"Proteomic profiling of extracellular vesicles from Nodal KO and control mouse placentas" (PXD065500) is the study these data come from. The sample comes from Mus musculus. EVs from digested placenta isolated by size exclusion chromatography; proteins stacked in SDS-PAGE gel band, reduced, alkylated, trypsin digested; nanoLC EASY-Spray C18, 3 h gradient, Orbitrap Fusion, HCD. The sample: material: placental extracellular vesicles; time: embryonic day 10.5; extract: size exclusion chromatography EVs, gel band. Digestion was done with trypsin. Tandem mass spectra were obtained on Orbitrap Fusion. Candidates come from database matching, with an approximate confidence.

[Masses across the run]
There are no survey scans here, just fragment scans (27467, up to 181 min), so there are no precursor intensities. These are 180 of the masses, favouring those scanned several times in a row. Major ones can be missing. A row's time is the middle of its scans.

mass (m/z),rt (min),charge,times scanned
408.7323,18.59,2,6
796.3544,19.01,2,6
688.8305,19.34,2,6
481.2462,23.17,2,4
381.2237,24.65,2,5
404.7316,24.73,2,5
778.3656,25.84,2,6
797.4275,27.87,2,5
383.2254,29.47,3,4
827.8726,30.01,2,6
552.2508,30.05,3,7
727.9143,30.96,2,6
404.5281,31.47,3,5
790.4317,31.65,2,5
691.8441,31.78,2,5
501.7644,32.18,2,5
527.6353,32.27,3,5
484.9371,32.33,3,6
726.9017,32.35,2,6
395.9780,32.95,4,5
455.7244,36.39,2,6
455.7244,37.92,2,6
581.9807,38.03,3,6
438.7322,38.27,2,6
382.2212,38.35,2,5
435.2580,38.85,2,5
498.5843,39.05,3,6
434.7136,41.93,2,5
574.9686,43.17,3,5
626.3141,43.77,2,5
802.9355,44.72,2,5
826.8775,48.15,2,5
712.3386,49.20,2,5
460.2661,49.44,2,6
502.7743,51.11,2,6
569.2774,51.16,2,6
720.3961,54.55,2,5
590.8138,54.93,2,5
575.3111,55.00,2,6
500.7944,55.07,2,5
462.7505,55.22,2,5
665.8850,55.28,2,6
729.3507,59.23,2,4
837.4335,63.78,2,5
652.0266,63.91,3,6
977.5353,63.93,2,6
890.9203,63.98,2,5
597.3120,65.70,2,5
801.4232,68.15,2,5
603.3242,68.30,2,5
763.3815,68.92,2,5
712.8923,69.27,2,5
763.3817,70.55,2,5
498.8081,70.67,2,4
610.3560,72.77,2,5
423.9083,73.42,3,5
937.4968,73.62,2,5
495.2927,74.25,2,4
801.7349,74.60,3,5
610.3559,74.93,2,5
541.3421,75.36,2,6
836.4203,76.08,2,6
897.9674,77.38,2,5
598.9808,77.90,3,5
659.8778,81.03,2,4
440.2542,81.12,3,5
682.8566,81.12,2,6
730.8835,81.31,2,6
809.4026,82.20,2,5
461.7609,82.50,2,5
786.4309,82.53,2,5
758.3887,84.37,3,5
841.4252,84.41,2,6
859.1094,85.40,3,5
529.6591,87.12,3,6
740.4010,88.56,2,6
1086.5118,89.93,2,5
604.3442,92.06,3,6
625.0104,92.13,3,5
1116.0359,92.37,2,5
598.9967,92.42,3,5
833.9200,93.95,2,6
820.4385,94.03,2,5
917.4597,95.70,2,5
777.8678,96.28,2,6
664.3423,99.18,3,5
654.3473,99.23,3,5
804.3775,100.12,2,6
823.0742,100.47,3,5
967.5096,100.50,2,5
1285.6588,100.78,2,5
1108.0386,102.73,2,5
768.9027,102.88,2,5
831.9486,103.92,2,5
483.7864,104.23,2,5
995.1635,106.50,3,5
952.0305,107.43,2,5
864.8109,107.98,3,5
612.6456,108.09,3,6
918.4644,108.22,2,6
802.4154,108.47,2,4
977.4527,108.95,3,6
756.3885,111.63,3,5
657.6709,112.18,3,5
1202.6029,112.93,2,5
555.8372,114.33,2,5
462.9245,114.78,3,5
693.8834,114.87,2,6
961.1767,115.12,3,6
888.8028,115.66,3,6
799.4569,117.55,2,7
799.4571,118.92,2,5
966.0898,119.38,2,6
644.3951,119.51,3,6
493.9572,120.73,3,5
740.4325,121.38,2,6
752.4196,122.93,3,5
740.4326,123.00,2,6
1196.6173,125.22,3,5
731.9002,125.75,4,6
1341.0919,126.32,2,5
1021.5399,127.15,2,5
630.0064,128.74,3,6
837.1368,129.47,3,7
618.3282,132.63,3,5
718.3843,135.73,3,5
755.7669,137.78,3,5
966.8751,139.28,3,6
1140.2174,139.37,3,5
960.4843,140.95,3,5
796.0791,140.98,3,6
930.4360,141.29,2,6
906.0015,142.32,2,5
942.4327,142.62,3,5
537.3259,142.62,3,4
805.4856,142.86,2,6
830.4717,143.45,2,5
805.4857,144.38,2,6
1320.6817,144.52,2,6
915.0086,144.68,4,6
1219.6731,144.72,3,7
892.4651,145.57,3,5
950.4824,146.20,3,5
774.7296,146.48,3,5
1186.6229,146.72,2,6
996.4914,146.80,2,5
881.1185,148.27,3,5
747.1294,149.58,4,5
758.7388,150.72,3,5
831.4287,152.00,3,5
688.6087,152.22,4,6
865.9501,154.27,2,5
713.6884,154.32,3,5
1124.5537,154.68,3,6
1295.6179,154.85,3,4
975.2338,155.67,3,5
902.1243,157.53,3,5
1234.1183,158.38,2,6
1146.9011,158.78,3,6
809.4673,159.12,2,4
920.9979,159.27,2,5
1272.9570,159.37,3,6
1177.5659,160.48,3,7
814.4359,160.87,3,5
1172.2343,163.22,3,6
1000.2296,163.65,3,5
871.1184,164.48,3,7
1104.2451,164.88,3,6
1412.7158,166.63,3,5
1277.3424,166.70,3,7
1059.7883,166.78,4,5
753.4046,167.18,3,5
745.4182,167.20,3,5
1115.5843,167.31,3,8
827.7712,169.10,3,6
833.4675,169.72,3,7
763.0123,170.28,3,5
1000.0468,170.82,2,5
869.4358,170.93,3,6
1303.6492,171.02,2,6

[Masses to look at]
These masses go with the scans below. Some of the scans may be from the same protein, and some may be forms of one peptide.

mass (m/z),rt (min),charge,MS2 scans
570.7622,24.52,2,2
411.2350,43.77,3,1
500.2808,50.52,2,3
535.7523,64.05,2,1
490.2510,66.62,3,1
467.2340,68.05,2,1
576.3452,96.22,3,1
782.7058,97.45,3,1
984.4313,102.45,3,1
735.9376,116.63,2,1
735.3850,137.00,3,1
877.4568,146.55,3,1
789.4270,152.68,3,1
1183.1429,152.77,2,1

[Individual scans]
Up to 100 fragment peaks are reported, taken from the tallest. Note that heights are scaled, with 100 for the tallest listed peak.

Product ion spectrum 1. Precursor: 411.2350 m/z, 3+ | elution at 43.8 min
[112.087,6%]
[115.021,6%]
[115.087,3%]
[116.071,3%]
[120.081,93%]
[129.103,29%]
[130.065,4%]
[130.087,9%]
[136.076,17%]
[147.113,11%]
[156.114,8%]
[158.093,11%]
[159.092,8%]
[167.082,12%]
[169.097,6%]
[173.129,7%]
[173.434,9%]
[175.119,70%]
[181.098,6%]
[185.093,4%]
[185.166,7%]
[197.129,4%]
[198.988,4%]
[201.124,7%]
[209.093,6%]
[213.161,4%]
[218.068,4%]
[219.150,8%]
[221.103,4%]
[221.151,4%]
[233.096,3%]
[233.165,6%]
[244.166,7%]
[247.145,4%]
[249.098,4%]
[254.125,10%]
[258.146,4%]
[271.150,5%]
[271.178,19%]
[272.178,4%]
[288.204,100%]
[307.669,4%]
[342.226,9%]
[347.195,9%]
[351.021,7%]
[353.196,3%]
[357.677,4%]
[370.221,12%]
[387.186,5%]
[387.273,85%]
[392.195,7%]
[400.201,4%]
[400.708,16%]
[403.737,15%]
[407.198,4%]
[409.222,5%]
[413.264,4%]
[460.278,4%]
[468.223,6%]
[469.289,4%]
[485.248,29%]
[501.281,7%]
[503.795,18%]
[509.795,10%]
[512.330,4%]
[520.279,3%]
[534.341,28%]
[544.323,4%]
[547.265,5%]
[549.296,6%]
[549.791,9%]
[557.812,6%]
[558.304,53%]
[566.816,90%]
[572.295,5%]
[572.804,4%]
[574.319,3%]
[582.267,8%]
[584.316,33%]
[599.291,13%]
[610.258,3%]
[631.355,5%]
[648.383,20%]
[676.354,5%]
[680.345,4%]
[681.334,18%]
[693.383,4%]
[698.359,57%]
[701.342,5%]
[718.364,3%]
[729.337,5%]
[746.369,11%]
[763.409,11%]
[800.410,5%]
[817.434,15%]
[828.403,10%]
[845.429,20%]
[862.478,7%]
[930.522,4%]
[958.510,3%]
Candidates, best first:
#1 VNRVDNFVLR (confidence 0.99)
Protein: SID1 transmembrane family member 2 (Sidt2, Q8CIF6)
Ion assignments: 288.204 [y2]; 120.081 [imm. F]; 566.816 [y9^2]; 387.273 [y3]; 175.119 [y1]; 698.359 [b6]; 558.304 [y9-NH3^2]; 584.316 [b5]; 485.248 [NRVD internal]; 534.341 [y4]; 648.383 [y5]; 845.429 [b7]; 271.178 [y2-NH3]; 681.334 [b6-NH3]; 817.434 [a7]; 370.221 [b3]; 158.093 [y1-NH3]; 763.409 [y6]; 509.795 [y8^2]; 828.403 [b7-NH3]; 342.226 [a3]; 219.150 [FV-CO internal]; 862.478 [y7]; 501.281 [y8-NH3^2]; 185.166 [VL-CO internal]; 557.812 [y9-H2O^2]; 112.087 [imm. R-NH3]; 271.150 [NR internal]; 631.355 [y5-NH3]; 469.289 [b4]; 247.145 [FV internal]; 272.178 [y2-NH3 M+1]; 680.345 [b6-H2O]; 213.161 [VL internal]; 353.196 [b3-NH3]

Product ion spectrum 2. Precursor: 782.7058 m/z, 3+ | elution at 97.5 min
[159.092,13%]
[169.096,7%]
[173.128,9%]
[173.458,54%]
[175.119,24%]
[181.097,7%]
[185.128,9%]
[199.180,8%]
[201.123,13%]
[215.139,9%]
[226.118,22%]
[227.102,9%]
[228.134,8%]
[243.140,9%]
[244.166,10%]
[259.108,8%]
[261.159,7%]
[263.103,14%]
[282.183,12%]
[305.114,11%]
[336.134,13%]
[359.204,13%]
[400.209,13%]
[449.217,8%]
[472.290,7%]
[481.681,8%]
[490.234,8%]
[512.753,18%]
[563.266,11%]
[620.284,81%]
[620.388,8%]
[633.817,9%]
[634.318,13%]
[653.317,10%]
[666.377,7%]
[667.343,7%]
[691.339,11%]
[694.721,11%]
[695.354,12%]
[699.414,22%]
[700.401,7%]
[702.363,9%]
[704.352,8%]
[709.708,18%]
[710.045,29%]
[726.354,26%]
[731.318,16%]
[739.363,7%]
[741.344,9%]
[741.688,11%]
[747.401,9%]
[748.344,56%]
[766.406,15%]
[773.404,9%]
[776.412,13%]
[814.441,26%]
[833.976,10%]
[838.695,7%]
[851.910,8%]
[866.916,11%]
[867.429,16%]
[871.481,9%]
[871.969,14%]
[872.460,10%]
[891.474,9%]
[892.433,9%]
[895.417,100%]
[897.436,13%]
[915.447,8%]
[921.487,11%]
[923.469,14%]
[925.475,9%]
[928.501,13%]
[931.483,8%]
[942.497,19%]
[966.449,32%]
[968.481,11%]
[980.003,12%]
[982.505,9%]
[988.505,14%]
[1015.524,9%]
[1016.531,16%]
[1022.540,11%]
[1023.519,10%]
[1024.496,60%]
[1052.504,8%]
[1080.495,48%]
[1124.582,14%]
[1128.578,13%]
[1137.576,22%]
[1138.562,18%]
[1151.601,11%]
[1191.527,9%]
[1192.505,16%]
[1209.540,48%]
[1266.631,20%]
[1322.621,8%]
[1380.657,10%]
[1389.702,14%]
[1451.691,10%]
Candidates, best first:
#1 NKPEPTVEEIENAFQGNLC[+58.0055]R (confidence 0.90)
Protein: Xanthine dehydrogenase/oxidase (Xdh, Q00519)
Ion assignments: 620.284 [y5]; 1024.496 [b9]; 748.344 [y6]; 1080.495 [y9]; 1209.540 [y10]; 966.449 [y8]; 726.354 [b13^2]; 175.119 [y1]; 226.118 [b2-NH3]; 1137.576 [b10]; 1266.631 [b11]; 1138.562 [b10 M+1]; 512.753 [b9^2]; 731.318 [y6-NH3]; 1192.505 [y10-NH3]; 766.406 [b7]; 201.123 [TV internal]; 634.318 [b11^2 M+1]; 336.134 [y2]; 563.266 [y4]; 653.317 [PEPTVE internal]; 1451.691 [b13]; 1380.657 [b12]; 243.140 [b2]; 173.128 [TV-CO internal]; 633.817 [b11^2]; 227.102 [PE internal]; 892.433 [b16^2]; 1191.527 [y10-H2O]; 1322.621 [y11]; 1052.504 [y18^2]; 449.217 [y3]; 228.134 [NL internal]; 667.343 [b6]

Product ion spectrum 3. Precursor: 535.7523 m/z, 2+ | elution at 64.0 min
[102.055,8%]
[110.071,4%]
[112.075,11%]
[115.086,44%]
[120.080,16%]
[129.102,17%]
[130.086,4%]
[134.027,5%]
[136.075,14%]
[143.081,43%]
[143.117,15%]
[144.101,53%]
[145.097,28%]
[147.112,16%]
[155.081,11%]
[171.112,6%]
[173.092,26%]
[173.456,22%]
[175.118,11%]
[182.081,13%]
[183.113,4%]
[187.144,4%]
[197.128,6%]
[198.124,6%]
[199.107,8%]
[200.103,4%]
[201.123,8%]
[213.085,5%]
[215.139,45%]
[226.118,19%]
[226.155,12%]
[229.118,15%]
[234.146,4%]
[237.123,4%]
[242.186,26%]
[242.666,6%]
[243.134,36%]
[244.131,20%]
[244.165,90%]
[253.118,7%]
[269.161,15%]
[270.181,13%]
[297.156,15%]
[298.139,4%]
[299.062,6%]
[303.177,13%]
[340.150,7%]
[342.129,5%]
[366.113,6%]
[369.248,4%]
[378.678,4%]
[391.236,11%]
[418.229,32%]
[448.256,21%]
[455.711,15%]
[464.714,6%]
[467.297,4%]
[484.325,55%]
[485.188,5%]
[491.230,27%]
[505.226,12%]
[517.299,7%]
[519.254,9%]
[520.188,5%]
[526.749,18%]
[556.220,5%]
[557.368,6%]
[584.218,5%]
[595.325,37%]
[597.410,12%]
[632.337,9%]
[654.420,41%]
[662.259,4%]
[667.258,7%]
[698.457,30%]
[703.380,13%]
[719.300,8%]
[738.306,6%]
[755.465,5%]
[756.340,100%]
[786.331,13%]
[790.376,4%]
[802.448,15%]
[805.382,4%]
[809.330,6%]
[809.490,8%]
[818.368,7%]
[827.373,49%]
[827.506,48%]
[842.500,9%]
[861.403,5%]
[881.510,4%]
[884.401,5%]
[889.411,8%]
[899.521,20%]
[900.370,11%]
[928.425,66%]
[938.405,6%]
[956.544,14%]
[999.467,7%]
Candidates, best first:
#1 AATAC[+58.0055]FGFPK (confidence 0.90)
Protein: tRNA (adenine(58)-N(1))-methyltransferase non-catalytic subunit TRM6 (Trmt6, Q8CE96)
Ion assignments: 756.340 [y6]; 244.165 [y2]; 928.425 [y8]; 827.373 [y7]; 115.086 [a2]; 143.081 [b2]; 595.325 [y5]; 491.230 [y9-H2O^2]; 448.256 [y4]; 244.131 [b3]; 226.118 [b3-H2O]; 526.749 [precursor-H2O^2]; 129.102 [y1-H2O]; 147.112 [y1]; 120.080 [imm. F]; 455.711 [y8-H2O^2]; 297.156 [b4-H2O]; 226.155 [y2-H2O]; 391.236 [y3]; 999.467 [y9]; 464.714 [y8^2]; 366.113 [C[+58.0055]FG internal]; 809.330 [b8-H2O]; 130.086 [y1-NH3]; 662.259 [b7-H2O]; 378.678 [y6^2]

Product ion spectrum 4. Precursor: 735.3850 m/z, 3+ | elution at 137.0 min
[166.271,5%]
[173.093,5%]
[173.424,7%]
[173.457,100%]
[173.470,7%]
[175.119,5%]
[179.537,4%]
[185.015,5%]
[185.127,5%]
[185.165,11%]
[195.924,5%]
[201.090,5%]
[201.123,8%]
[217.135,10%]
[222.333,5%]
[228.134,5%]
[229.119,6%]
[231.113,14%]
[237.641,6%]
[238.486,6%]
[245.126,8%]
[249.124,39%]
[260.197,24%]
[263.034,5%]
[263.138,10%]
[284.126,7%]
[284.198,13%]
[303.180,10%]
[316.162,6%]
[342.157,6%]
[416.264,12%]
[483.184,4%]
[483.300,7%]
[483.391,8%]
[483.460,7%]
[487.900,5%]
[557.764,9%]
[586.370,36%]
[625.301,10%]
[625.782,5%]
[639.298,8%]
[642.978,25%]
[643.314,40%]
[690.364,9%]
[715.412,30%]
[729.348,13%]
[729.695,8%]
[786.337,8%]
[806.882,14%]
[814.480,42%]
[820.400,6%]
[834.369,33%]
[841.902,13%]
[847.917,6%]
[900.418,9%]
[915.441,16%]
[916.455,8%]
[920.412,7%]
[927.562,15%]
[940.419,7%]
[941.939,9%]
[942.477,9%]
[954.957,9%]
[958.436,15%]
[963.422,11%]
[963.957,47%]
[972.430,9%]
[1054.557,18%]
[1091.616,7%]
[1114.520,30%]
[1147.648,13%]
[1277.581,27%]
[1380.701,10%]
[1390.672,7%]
Candidates, best first:
#1 VRLPDDC[+58.0055]TVGYIVEGLLGAR (confidence 0.90)
Protein: Beta-1,3-N-acetylglucosaminyltransferase radical fringe (Rfng, O09009)
Ion assignments: 814.480 [y8]; 586.370 [y6]; 715.412 [y7]; 1114.520 [b10]; 1277.581 [b11]; 927.562 [y9]; 958.436 [b8]; 1147.648 [y11]; 284.198 [GLL internal]; 416.264 [y4]; 303.180 [y3]; 557.764 [b10^2]; 942.477 [b17-H2O^2]; 639.298 [b11^2]; 1390.672 [b12]; 940.419 [b8-H2O]; 175.119 [y1]

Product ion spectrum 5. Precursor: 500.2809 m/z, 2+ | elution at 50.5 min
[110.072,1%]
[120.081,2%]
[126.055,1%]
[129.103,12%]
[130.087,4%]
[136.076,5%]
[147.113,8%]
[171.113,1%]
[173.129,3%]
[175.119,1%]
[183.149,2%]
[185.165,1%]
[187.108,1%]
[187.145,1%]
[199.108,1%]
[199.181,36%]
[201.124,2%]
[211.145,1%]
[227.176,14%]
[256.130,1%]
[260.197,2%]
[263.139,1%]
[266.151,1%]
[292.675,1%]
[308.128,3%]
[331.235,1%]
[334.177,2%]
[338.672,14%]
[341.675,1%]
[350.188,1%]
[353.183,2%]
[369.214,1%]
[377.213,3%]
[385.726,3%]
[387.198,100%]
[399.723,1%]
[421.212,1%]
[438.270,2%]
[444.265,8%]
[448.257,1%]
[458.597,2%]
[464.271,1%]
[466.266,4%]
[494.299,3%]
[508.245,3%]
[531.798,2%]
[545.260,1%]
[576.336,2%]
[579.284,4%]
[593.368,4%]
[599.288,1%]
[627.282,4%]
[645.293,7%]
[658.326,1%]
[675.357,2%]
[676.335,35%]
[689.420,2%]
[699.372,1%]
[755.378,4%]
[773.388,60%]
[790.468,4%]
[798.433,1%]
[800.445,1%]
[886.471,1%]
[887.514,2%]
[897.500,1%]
Candidates, best first:
#1 ILPPASLC[+58.0055]K (confidence 0.90)
Protein: Pituitary tumor-transforming gene 1 protein-interacting protein (Pttg1ip, Q8R143)
Ion assignments: 387.198 [y7^2]; 773.388 [y7]; 199.181 [a2]; 676.335 [y6]; 338.672 [y6^2]; 227.176 [b2]; 129.103 [y1-H2O]; 147.113 [y1]; 579.284 [y5]; 130.087 [y1-NH3]; 627.282 [PPASLC[+58.0055] internal]; 755.378 [y7-H2O]; 466.266 [PPASL internal]; 173.129 [SL-CO internal]; 508.245 [y4]; 308.128 [y2]; 353.183 [PPAS internal]; 201.124 [SL internal]; 183.149 [LP-CO internal]; 266.151 [PPA internal]; 658.326 [y6-H2O]; 369.214 [PASL internal]; 256.130 [PAS internal]; 421.212 [y3]; 886.471 [y8]; 211.145 [LP internal]

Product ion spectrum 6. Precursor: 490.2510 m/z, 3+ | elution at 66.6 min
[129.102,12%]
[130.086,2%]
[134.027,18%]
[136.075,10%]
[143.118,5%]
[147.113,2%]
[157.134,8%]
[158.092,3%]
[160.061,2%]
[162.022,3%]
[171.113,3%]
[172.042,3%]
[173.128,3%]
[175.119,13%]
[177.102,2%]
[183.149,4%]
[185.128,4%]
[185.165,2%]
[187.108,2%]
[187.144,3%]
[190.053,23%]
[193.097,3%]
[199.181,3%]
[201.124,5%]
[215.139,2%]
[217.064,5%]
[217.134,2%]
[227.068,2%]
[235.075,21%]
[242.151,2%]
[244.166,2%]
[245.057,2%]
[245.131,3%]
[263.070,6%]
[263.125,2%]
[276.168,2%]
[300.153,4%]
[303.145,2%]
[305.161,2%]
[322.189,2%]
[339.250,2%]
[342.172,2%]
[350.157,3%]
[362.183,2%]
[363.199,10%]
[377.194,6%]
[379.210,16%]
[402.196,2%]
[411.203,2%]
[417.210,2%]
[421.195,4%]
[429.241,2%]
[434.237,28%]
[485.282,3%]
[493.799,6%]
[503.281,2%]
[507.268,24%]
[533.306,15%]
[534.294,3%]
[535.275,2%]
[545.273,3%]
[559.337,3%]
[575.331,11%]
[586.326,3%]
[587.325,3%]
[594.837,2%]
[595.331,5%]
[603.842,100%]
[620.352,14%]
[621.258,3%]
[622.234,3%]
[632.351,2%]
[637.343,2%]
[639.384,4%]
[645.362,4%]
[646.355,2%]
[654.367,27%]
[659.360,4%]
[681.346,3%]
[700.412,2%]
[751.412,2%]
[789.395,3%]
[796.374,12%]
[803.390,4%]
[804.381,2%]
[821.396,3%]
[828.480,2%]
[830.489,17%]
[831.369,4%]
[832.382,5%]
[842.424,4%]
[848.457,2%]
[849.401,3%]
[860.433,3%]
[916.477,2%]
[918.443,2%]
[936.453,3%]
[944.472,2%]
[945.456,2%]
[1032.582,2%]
Candidates, best first:
#1 C[+58.0055]TGYRPILQGFR (confidence 0.90)
Protein: Xanthine dehydrogenase/oxidase (Xdh, Q00519)
Ion assignments: 603.842 [y10^2]; 654.367 [y11^2]; 507.268 [y4]; 235.075 [a2]; 134.027 [a1]; 830.489 [y7]; 379.210 [y3]; 620.352 [y5]; 175.119 [y1]; 575.331 [y9^2]; 136.075 [imm. Y]; 377.194 [GYR internal]; 493.799 [y8^2]; 263.070 [b2]; 595.331 [y10-NH3^2]; 645.362 [y11-H2O^2]; 849.401 [b7]; 158.092 [y1-NH3]; 821.396 [a7]; 485.282 [y8-NH3^2]; 622.234 [b5-NH3]; 322.189 [y2]; 305.161 [y2-NH3]; 944.472 [b8-H2O]; 245.057 [b2-H2O]; 945.456 [b8-NH3]; 242.151 [LQ internal]; 362.183 [y3-NH3]

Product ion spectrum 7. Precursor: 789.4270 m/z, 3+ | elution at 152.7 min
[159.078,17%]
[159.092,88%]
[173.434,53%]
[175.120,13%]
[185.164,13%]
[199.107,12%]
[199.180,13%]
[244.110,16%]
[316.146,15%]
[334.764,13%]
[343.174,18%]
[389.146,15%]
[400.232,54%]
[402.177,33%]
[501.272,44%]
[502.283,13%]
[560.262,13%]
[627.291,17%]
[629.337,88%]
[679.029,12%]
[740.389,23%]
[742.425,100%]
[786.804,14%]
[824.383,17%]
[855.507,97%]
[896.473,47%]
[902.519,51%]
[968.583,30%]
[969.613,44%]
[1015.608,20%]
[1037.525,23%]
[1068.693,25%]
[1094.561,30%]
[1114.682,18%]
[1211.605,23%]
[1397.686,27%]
Candidates, best first:
#1 LSDPVDLGVISDWLLLQTPQR picked at isotope +1 (confidence 0.85)
#2 other (confidence 0.15)
Protein: Low affinity immunoglobulin gamma Fc region receptor III (Fcgr3, P08508)
Ion assignments: 742.425 [y6]; 855.507 [y7]; 629.337 [y5]; 159.092 [imm. W]; 400.232 [y3]; 896.473 [b9]; 501.272 [y4]; 968.583 [y8]; 1397.686 [b13]; 740.389 [b7]; 1211.605 [b12]; 627.291 [b6]; 389.146 [SDW internal]; 316.146 [b3]; 502.283 [y4 M+1]; 175.120 [y1]; 199.107 [TP internal]

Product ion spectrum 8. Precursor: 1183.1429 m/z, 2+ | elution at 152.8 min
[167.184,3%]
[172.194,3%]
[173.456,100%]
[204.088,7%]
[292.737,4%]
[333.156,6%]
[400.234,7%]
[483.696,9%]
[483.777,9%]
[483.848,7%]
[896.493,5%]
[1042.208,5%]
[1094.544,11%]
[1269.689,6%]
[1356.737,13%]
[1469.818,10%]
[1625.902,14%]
Candidates, best first:
#1 LSDPVDLGVISDWLLLQTPQR (confidence 0.90)
Protein: Low affinity immunoglobulin gamma Fc region receptor III (Fcgr3, P08508)
Ion assignments: 1625.902 [y14]; 1356.737 [y11]; 1469.818 [y12]; 400.234 [y3]; 1269.689 [y10]; 896.493 [b9]

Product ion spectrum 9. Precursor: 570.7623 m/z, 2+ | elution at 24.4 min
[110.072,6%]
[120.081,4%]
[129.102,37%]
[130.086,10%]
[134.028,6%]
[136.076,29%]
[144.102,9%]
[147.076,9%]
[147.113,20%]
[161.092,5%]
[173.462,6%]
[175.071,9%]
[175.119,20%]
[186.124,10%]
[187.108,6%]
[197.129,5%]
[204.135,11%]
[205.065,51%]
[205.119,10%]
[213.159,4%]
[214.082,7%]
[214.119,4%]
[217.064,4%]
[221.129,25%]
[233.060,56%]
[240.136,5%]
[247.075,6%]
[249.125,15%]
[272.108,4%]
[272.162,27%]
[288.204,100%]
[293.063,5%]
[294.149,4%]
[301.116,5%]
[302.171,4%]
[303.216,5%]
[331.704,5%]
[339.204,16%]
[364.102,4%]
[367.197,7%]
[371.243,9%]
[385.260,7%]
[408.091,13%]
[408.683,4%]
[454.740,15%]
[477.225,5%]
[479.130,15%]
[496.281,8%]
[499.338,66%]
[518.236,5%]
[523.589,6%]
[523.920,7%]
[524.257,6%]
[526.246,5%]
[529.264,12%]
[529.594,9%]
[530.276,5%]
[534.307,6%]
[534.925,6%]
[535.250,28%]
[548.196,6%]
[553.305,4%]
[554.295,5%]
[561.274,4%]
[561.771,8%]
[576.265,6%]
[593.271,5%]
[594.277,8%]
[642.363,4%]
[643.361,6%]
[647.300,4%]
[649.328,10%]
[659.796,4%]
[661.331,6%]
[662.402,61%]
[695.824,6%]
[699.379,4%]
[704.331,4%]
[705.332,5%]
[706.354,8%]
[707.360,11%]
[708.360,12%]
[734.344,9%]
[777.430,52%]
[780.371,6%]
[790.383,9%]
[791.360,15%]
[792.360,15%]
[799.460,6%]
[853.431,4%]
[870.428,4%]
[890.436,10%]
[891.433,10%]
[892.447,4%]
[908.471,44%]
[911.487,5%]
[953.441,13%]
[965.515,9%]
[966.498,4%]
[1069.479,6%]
Candidates, best first:
#1 AC[+58.0055]MDYPVRK (confidence 0.90)
Protein: Pituitary tumor-transforming gene 1 protein-interacting protein (Pttg1ip, Q8R143)
Ion assignments: 499.338 [y4]; 662.402 [y5]; 233.060 [b2]; 777.430 [y6]; 205.065 [a2]; 908.471 [y7]; 129.102 [y1-H2O]; 136.076 [imm. Y]; 535.250 [y8^2]; 147.113 [y1]; 479.130 [b4]; 454.740 [y7^2]; 408.091 [C[+58.0055]MD internal]; 130.086 [y1-NH3]; 385.260 [y3-NH3]; 247.075 [MD internal]; 1069.479 [y8]; 303.216 [y2]; 331.704 [y5^2]; 526.246 [y8-H2O^2]; 293.063 [C[+58.0055]M internal]; 197.129 [PV internal]; 364.102 [b3]

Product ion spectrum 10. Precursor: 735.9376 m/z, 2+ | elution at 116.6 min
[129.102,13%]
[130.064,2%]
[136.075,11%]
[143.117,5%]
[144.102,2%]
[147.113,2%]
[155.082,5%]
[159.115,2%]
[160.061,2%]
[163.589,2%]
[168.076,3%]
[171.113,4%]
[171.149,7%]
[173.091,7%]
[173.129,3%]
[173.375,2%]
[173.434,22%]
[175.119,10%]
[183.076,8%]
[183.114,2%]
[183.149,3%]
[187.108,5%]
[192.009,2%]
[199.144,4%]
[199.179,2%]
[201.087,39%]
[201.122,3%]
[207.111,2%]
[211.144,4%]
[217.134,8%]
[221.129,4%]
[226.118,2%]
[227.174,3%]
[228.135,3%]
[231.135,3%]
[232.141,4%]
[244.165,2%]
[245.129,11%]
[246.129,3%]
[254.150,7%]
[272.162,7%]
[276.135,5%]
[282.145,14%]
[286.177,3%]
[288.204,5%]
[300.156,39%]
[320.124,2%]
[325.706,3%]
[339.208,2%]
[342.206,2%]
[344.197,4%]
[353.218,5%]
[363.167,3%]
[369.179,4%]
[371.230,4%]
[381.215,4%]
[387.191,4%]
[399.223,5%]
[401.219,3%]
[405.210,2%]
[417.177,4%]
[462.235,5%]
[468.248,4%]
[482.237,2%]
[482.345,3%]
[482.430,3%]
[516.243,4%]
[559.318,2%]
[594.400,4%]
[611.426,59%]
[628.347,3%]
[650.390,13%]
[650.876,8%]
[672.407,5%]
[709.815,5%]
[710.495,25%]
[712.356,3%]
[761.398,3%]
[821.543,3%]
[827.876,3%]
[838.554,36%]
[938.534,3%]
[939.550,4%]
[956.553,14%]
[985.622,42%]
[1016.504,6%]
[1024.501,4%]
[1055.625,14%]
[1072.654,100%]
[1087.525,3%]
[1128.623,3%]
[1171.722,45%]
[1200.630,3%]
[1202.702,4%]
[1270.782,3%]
Candidates, best first:
#1 EAVVSFQVPLILR (confidence 0.99)
Protein: SID1 transmembrane family member 2 (Sidt2, Q8CIF6)
Ion assignments: 1072.654 [y9]; 611.426 [y5]; 1171.722 [y10]; 985.622 [y8]; 201.087 [b2]; 300.156 [b3]; 838.554 [y7]; 710.495 [y6]; 1055.625 [y9-NH3]; 282.145 [b3-H2O]; 175.119 [y1]; 183.076 [b2-H2O]; 272.162 [a3]; 173.091 [a2]; 171.149 [VV-CO internal]; 462.235 [VSFQ internal]; 187.108 [VS internal]; 399.223 [b4]; 288.204 [y2]; 276.135 [FQ internal]; 143.117 [AV-CO internal]; 199.144 [VV internal]; 381.215 [b4-H2O]; 211.144 [PL internal]; 371.230 [a4]; 594.400 [y5-NH3]; 171.113 [AV internal]; 468.248 [b5-H2O]; 228.135 [QV internal]; 227.174 [LI internal]; 183.149 [PL-CO internal]; 1270.782 [y11]; 286.177 [VVS internal]; 363.167 [SFQ internal]; 199.179 [LI-CO internal]; 159.115 [VS-CO internal]

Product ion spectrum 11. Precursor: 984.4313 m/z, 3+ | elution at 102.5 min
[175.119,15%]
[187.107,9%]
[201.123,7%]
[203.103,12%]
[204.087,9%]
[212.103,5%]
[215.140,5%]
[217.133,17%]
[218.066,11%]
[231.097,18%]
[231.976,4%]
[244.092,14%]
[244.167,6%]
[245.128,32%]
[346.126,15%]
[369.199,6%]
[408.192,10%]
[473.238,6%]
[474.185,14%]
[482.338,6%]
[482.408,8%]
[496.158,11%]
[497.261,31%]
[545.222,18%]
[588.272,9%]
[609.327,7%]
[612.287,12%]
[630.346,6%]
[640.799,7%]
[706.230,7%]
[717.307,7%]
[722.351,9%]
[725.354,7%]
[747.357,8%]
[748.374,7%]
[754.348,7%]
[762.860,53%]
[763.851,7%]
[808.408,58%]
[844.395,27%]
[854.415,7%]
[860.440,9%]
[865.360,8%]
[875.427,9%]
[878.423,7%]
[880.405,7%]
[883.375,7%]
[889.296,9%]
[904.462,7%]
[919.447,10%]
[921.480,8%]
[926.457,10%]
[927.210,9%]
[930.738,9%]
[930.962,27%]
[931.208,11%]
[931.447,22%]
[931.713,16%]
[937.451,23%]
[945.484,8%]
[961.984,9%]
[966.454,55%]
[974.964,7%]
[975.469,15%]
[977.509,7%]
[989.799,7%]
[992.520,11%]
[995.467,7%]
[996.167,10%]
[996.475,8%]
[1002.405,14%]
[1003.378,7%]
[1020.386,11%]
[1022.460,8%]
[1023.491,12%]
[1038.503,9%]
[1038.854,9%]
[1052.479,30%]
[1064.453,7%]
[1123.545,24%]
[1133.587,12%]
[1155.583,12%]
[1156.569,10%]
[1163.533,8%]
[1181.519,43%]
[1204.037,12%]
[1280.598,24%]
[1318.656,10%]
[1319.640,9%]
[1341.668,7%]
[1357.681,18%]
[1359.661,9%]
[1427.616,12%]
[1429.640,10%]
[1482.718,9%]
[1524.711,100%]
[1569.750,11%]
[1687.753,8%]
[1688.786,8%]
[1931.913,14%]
Candidates, best first:
#1 TEDQAC[+58.0055]GGSLPFYPFVEDEPVDQGHR (confidence 0.90)
Protein: SID1 transmembrane family member 2 (Sidt2, Q8CIF6)
Ion assignments: 1524.711 [y13]; 808.408 [y7]; 966.454 [y16^2]; 762.860 [y13^2]; 1181.519 [y10]; 245.128 [PF internal]; 497.261 [y4]; 1052.479 [y9]; 844.395 [y14^2]; 1280.598 [y11]; 1123.545 [y20^2]; 937.451 [y8]; 231.097 [b2]; 545.222 [b5]; 217.133 [PF-CO internal]; 175.119 [y1]; 346.126 [b3]; 474.185 [b4]; 244.092 [DQ internal]; 1931.913 [y16]; 1204.037 [y21^2]; 203.103 [a2]; 612.287 [y5]; 1020.386 [b10]; 408.192 [PFY internal]; 919.447 [y8-H2O]; 889.296 [b9-H2O]; 588.272 [PFVED internal]; 1687.753 [y14]; 754.348 [y13-NH3^2]; 201.123 [SL internal]; 640.799 [y11^2]; 717.307 [PFVEDE internal]; 1003.378 [b10-NH3]; 706.230 [b6]; 473.238 [PFVE internal]; 369.199 [y3]

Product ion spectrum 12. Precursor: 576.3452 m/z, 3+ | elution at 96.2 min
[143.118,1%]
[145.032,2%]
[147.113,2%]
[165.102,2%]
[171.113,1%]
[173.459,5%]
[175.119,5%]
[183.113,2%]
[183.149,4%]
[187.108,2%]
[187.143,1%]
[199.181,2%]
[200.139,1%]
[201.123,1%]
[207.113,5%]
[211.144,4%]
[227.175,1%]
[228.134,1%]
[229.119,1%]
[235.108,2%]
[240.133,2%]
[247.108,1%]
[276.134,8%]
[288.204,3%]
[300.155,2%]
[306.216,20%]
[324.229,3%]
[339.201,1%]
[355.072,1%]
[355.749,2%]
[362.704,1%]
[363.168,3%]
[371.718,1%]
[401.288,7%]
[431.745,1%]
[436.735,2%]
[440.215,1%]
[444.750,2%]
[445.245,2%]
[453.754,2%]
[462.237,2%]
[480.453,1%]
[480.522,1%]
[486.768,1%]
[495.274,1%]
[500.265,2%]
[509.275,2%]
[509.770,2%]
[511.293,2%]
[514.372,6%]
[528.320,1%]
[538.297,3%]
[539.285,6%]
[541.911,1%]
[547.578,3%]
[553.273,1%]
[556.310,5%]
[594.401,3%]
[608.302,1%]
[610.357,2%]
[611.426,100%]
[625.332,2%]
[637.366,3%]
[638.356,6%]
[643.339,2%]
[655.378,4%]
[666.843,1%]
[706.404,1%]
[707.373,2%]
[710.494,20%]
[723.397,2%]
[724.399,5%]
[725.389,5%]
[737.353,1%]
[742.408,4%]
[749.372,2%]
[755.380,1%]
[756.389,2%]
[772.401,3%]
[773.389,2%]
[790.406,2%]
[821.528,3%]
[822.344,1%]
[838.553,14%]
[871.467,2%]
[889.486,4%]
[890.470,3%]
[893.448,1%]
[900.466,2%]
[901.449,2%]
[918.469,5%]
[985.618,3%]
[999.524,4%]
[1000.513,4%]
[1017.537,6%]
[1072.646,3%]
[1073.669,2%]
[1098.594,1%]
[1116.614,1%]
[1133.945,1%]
Compared with scan 10, the neutral mass is about 256.15 Da heavier. Shared peaks include that scan's y1, y2, y5, y6, y7, y8 and y9. Shifted by that mass: that scan's b3 to 556.310 (b5 here), b4 to 655.378 (b6 here).
Candidates, best first:
#1 QKEAVVSFQVPLILR (confidence 0.99)
Protein: SID1 transmembrane family member 2 (Sidt2, Q8CIF6)
Ion assignments: 611.426 [y5]; 710.494 [y6]; 306.216 [y5^2]; 838.553 [y7]; 276.134 [FQ internal]; 401.288 [y3]; 638.356 [b6-NH3]; 514.372 [y4]; 1017.537 [b9]; 539.285 [b5-NH3]; 175.119 [y1]; 724.399 [b7-H2O]; 556.310 [b5]; 207.113 [SF-CO internal]; 725.389 [b7-NH3]; 1000.513 [b9-NH3]; 742.408 [b7]; 183.149 [PL-CO internal]; 655.378 [b6]; 889.486 [b8]; 999.524 [b9-H2O]; 211.144 [PL internal]; 1072.646 [y9]; 821.528 [y7-NH3]; 538.297 [b5-H2O]; 637.366 [b6-H2O]; 363.168 [SFQ internal]; 288.204 [y2]; 985.618 [y8]; 324.229 [PLI internal]; 594.401 [y5-NH3]; 871.467 [b8-H2O]; 462.237 [VSFQ internal]; 235.108 [SF internal]; 509.770 [b9^2 M+1]; 199.181 [LI-CO internal]; 500.265 [b9-H2O^2]; 240.133 [b2-NH3]; 187.108 [VS internal]; 300.155 [EAV internal]; 436.735 [b8-NH3^2]; 445.245 [b8^2]; 509.275 [b9^2]; 355.749 [y6^2]; 200.139 [QV-CO internal]; 528.320 [y9-NH3^2]; 1116.614 [b10]; 1098.594 [b10-H2O]; 440.215 [b4-NH3]; 228.134 [QV internal]; 143.118 [AV-CO internal]; 171.113 [AV internal]; 227.175 [LI internal]; 362.704 [b7-H2O^2]; 229.119 [b4^2]

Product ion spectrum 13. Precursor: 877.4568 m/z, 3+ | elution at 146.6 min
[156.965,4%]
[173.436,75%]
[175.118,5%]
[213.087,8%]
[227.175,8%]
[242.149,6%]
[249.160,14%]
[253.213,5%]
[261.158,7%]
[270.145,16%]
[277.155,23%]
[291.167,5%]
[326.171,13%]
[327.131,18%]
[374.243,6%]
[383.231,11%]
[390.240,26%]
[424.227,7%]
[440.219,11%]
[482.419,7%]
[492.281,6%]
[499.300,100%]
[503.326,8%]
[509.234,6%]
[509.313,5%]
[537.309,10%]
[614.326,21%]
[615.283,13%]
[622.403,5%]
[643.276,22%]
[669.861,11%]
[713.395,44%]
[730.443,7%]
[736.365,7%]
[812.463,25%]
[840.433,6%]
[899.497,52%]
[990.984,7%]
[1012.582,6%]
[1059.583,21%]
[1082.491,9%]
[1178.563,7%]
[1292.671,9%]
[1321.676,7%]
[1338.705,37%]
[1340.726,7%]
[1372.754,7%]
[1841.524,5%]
Candidates, best first:
#1 LYILFPLDC[+58.0055]GVPDNLSVVDPNIR (confidence 0.90)
Protein: Stimulator of interferon genes protein (Sting1, Q3TBT3)
Ion assignments: 499.300 [y4]; 899.497 [y8]; 713.395 [y6]; 1338.705 [y12]; 390.240 [b3]; 812.463 [y7]; 277.155 [b2]; 643.276 [PLDC[+58.0055]GV internal]; 614.326 [y5]; 327.131 [PDN internal]; 249.160 [a2]; 326.171 [PLD internal]; 669.861 [y12^2]; 440.219 [PDNL internal]; 537.309 [YILF internal]; 1292.671 [b11]; 503.326 [b4]; 227.175 [IL internal]; 213.087 [PD internal]; 990.984 [y18^2]; 1321.676 [y12-NH3]; 261.158 [LF internal]; 1012.582 [y9]; 374.243 [ILF internal]; 175.118 [y1]

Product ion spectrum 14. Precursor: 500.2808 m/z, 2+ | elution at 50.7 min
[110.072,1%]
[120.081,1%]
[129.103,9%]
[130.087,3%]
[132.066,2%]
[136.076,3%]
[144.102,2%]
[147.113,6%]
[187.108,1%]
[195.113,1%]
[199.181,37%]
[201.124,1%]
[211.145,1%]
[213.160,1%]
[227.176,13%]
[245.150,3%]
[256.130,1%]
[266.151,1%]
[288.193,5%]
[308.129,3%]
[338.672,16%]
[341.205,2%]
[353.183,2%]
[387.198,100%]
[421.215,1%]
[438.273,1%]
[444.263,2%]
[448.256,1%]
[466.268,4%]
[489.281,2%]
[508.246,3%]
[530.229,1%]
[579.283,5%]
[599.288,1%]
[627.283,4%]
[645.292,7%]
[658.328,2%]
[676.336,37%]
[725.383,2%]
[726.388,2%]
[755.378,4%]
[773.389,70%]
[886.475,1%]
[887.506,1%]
Same precursor as scan 5 and at about the same time. Recurring here: scan 5's y3, y4, y5, y6, y6^2, y7, y7^2 and y8.
Candidates, best first:
#1 ILPPASLC[+58.0055]K (confidence 0.90)
Protein: Pituitary tumor-transforming gene 1 protein-interacting protein (Pttg1ip, Q8R143)
Ion assignments: 387.198 [y7^2]; 773.389 [y7]; 676.336 [y6]; 199.181 [a2]; 338.672 [y6^2]; 227.176 [b2]; 129.103 [y1-H2O]; 147.113 [y1]; 579.283 [y5]; 466.268 [PPASL internal]; 627.283 [PPASLC[+58.0055] internal]; 755.378 [y7-H2O]; 508.246 [y4]; 130.087 [y1-NH3]; 308.129 [y2]; 353.183 [PPAS internal]; 658.328 [y6-H2O]; 530.229 [PASLC[+58.0055] internal]; 886.475 [y8]; 266.151 [PPA internal]; 211.145 [LP internal]; 256.130 [PAS internal]; 201.124 [SL internal]; 195.113 [PP internal]; 421.215 [y3]

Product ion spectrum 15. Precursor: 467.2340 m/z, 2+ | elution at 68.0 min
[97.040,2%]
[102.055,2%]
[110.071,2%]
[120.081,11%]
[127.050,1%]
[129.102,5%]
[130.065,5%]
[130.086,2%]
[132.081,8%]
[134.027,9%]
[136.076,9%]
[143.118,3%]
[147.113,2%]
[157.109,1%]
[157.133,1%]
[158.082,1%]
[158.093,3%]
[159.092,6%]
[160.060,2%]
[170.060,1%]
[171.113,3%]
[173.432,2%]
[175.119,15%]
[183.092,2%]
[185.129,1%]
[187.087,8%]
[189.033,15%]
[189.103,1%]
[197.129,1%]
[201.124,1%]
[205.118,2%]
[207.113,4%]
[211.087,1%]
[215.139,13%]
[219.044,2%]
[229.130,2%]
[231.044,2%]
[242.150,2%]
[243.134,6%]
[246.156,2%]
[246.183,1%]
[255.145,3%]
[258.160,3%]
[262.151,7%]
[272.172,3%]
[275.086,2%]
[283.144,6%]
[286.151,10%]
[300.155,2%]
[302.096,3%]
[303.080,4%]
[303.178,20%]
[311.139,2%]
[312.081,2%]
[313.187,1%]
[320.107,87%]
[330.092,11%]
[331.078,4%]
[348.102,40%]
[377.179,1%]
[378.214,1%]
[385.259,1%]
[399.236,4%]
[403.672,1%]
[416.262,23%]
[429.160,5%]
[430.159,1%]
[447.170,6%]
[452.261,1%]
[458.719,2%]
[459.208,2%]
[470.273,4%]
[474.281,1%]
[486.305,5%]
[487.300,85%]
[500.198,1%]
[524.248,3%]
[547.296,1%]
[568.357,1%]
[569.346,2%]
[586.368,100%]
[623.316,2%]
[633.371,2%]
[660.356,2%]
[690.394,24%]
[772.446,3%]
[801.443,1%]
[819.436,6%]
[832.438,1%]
Candidates, best first:
#1 C[+58.0055]WVALGAR (confidence 0.90)
Protein: Mannosyl-oligosaccharide glucosidase (Mogs, Q80UM7)
Ion assignments: 586.368 [y6]; 320.107 [a2]; 487.300 [y5]; 348.102 [b2]; 416.262 [y4]; 303.178 [y3]; 175.119 [y1]; 330.092 [b2-H2O]; 286.151 [y3-NH3]; 134.027 [a1]; 447.170 [b3]; 159.092 [imm. W]; 429.160 [b3-H2O]; 399.236 [y4-NH3]; 470.273 [y5-NH3]; 772.446 [y7]; 171.113 [VA internal]; 143.118 [VA-CO internal]; 158.093 [y1-NH3]; 458.719 [precursor-NH3^2]; 569.346 [y6-NH3]; 242.150 [ALG internal]; 229.130 [y2-NH3]; 246.156 [y2]; 430.159 [b3-H2O M+1]; 378.214 [y7-NH3^2]; 500.198 [b4-H2O]; 313.187 [ALGA internal]; 157.133 [AL-CO internal]; 157.109 [y1-H2O]; 185.129 [AL internal]
Probable co-eluting peptide: LEGFTLPR, charge 2, m/z 466.76; its peaks: 243.134 [b2]; 272.172 [y2]; 300.155 [b3]; 385.259 [y3]; 486.305 [y4]; 633.371 [y5]; 690.394 [y6]; 819.436 [y7]

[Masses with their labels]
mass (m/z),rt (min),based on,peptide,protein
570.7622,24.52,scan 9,AC[+58.0055]MDYPVRK,Pttg1ip
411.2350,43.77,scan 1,VNRVDNFVLR,Sidt2
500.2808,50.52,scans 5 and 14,ILPPASLC[+58.0055]K,Pttg1ip
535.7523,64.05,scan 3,AATAC[+58.0055]FGFPK,Trmt6
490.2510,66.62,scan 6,C[+58.0055]TGYRPILQGFR,Xdh
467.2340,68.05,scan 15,C[+58.0055]WVALGAR,Mogs
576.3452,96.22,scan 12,QKEAVVSFQVPLILR,Sidt2
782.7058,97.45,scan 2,NKPEPTVEEIENAFQGNLC[+58.0055]R,Xdh
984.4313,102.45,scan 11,TEDQAC[+58.0055]GGSLPFYPFVEDEPVDQGHR,Sidt2
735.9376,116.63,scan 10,EAVVSFQVPLILR,Sidt2
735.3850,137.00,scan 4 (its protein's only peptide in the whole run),VRLPDDC[+58.0055]TVGYIVEGLLGAR,Rfng (rests on one peptide)
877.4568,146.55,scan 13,LYILFPLDC[+58.0055]GVPDNLSVVDPNIR,Sting1
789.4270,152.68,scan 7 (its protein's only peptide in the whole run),LSDPVDLGVISDWLLLQTPQR picked at isotope +1,Fcgr3 (rests on one peptide)
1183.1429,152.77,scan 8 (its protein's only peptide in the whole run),LSDPVDLGVISDWLLLQTPQR,Fcgr3 (rests on one peptide)

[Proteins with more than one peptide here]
- Scans 1, 10, 11 and 12: 4 peptides of SID1 transmembrane family member 2 (Sidt2, Q8CIF6). These scans cover residues 86-100, 148-157 and 251-276 of its 832 residues.
- Scans 2 and 6: 2 peptides of Xanthine dehydrogenase/oxidase (Xdh, Q00519). These scans cover residues 132-163 of its 1335 residues.
- Scans 5, 9 and 14: 2 peptides of Pituitary tumor-transforming gene 1 protein-interacting protein (Pttg1ip, Q8R143). These scans cover residues 62-79 of its 174 residues.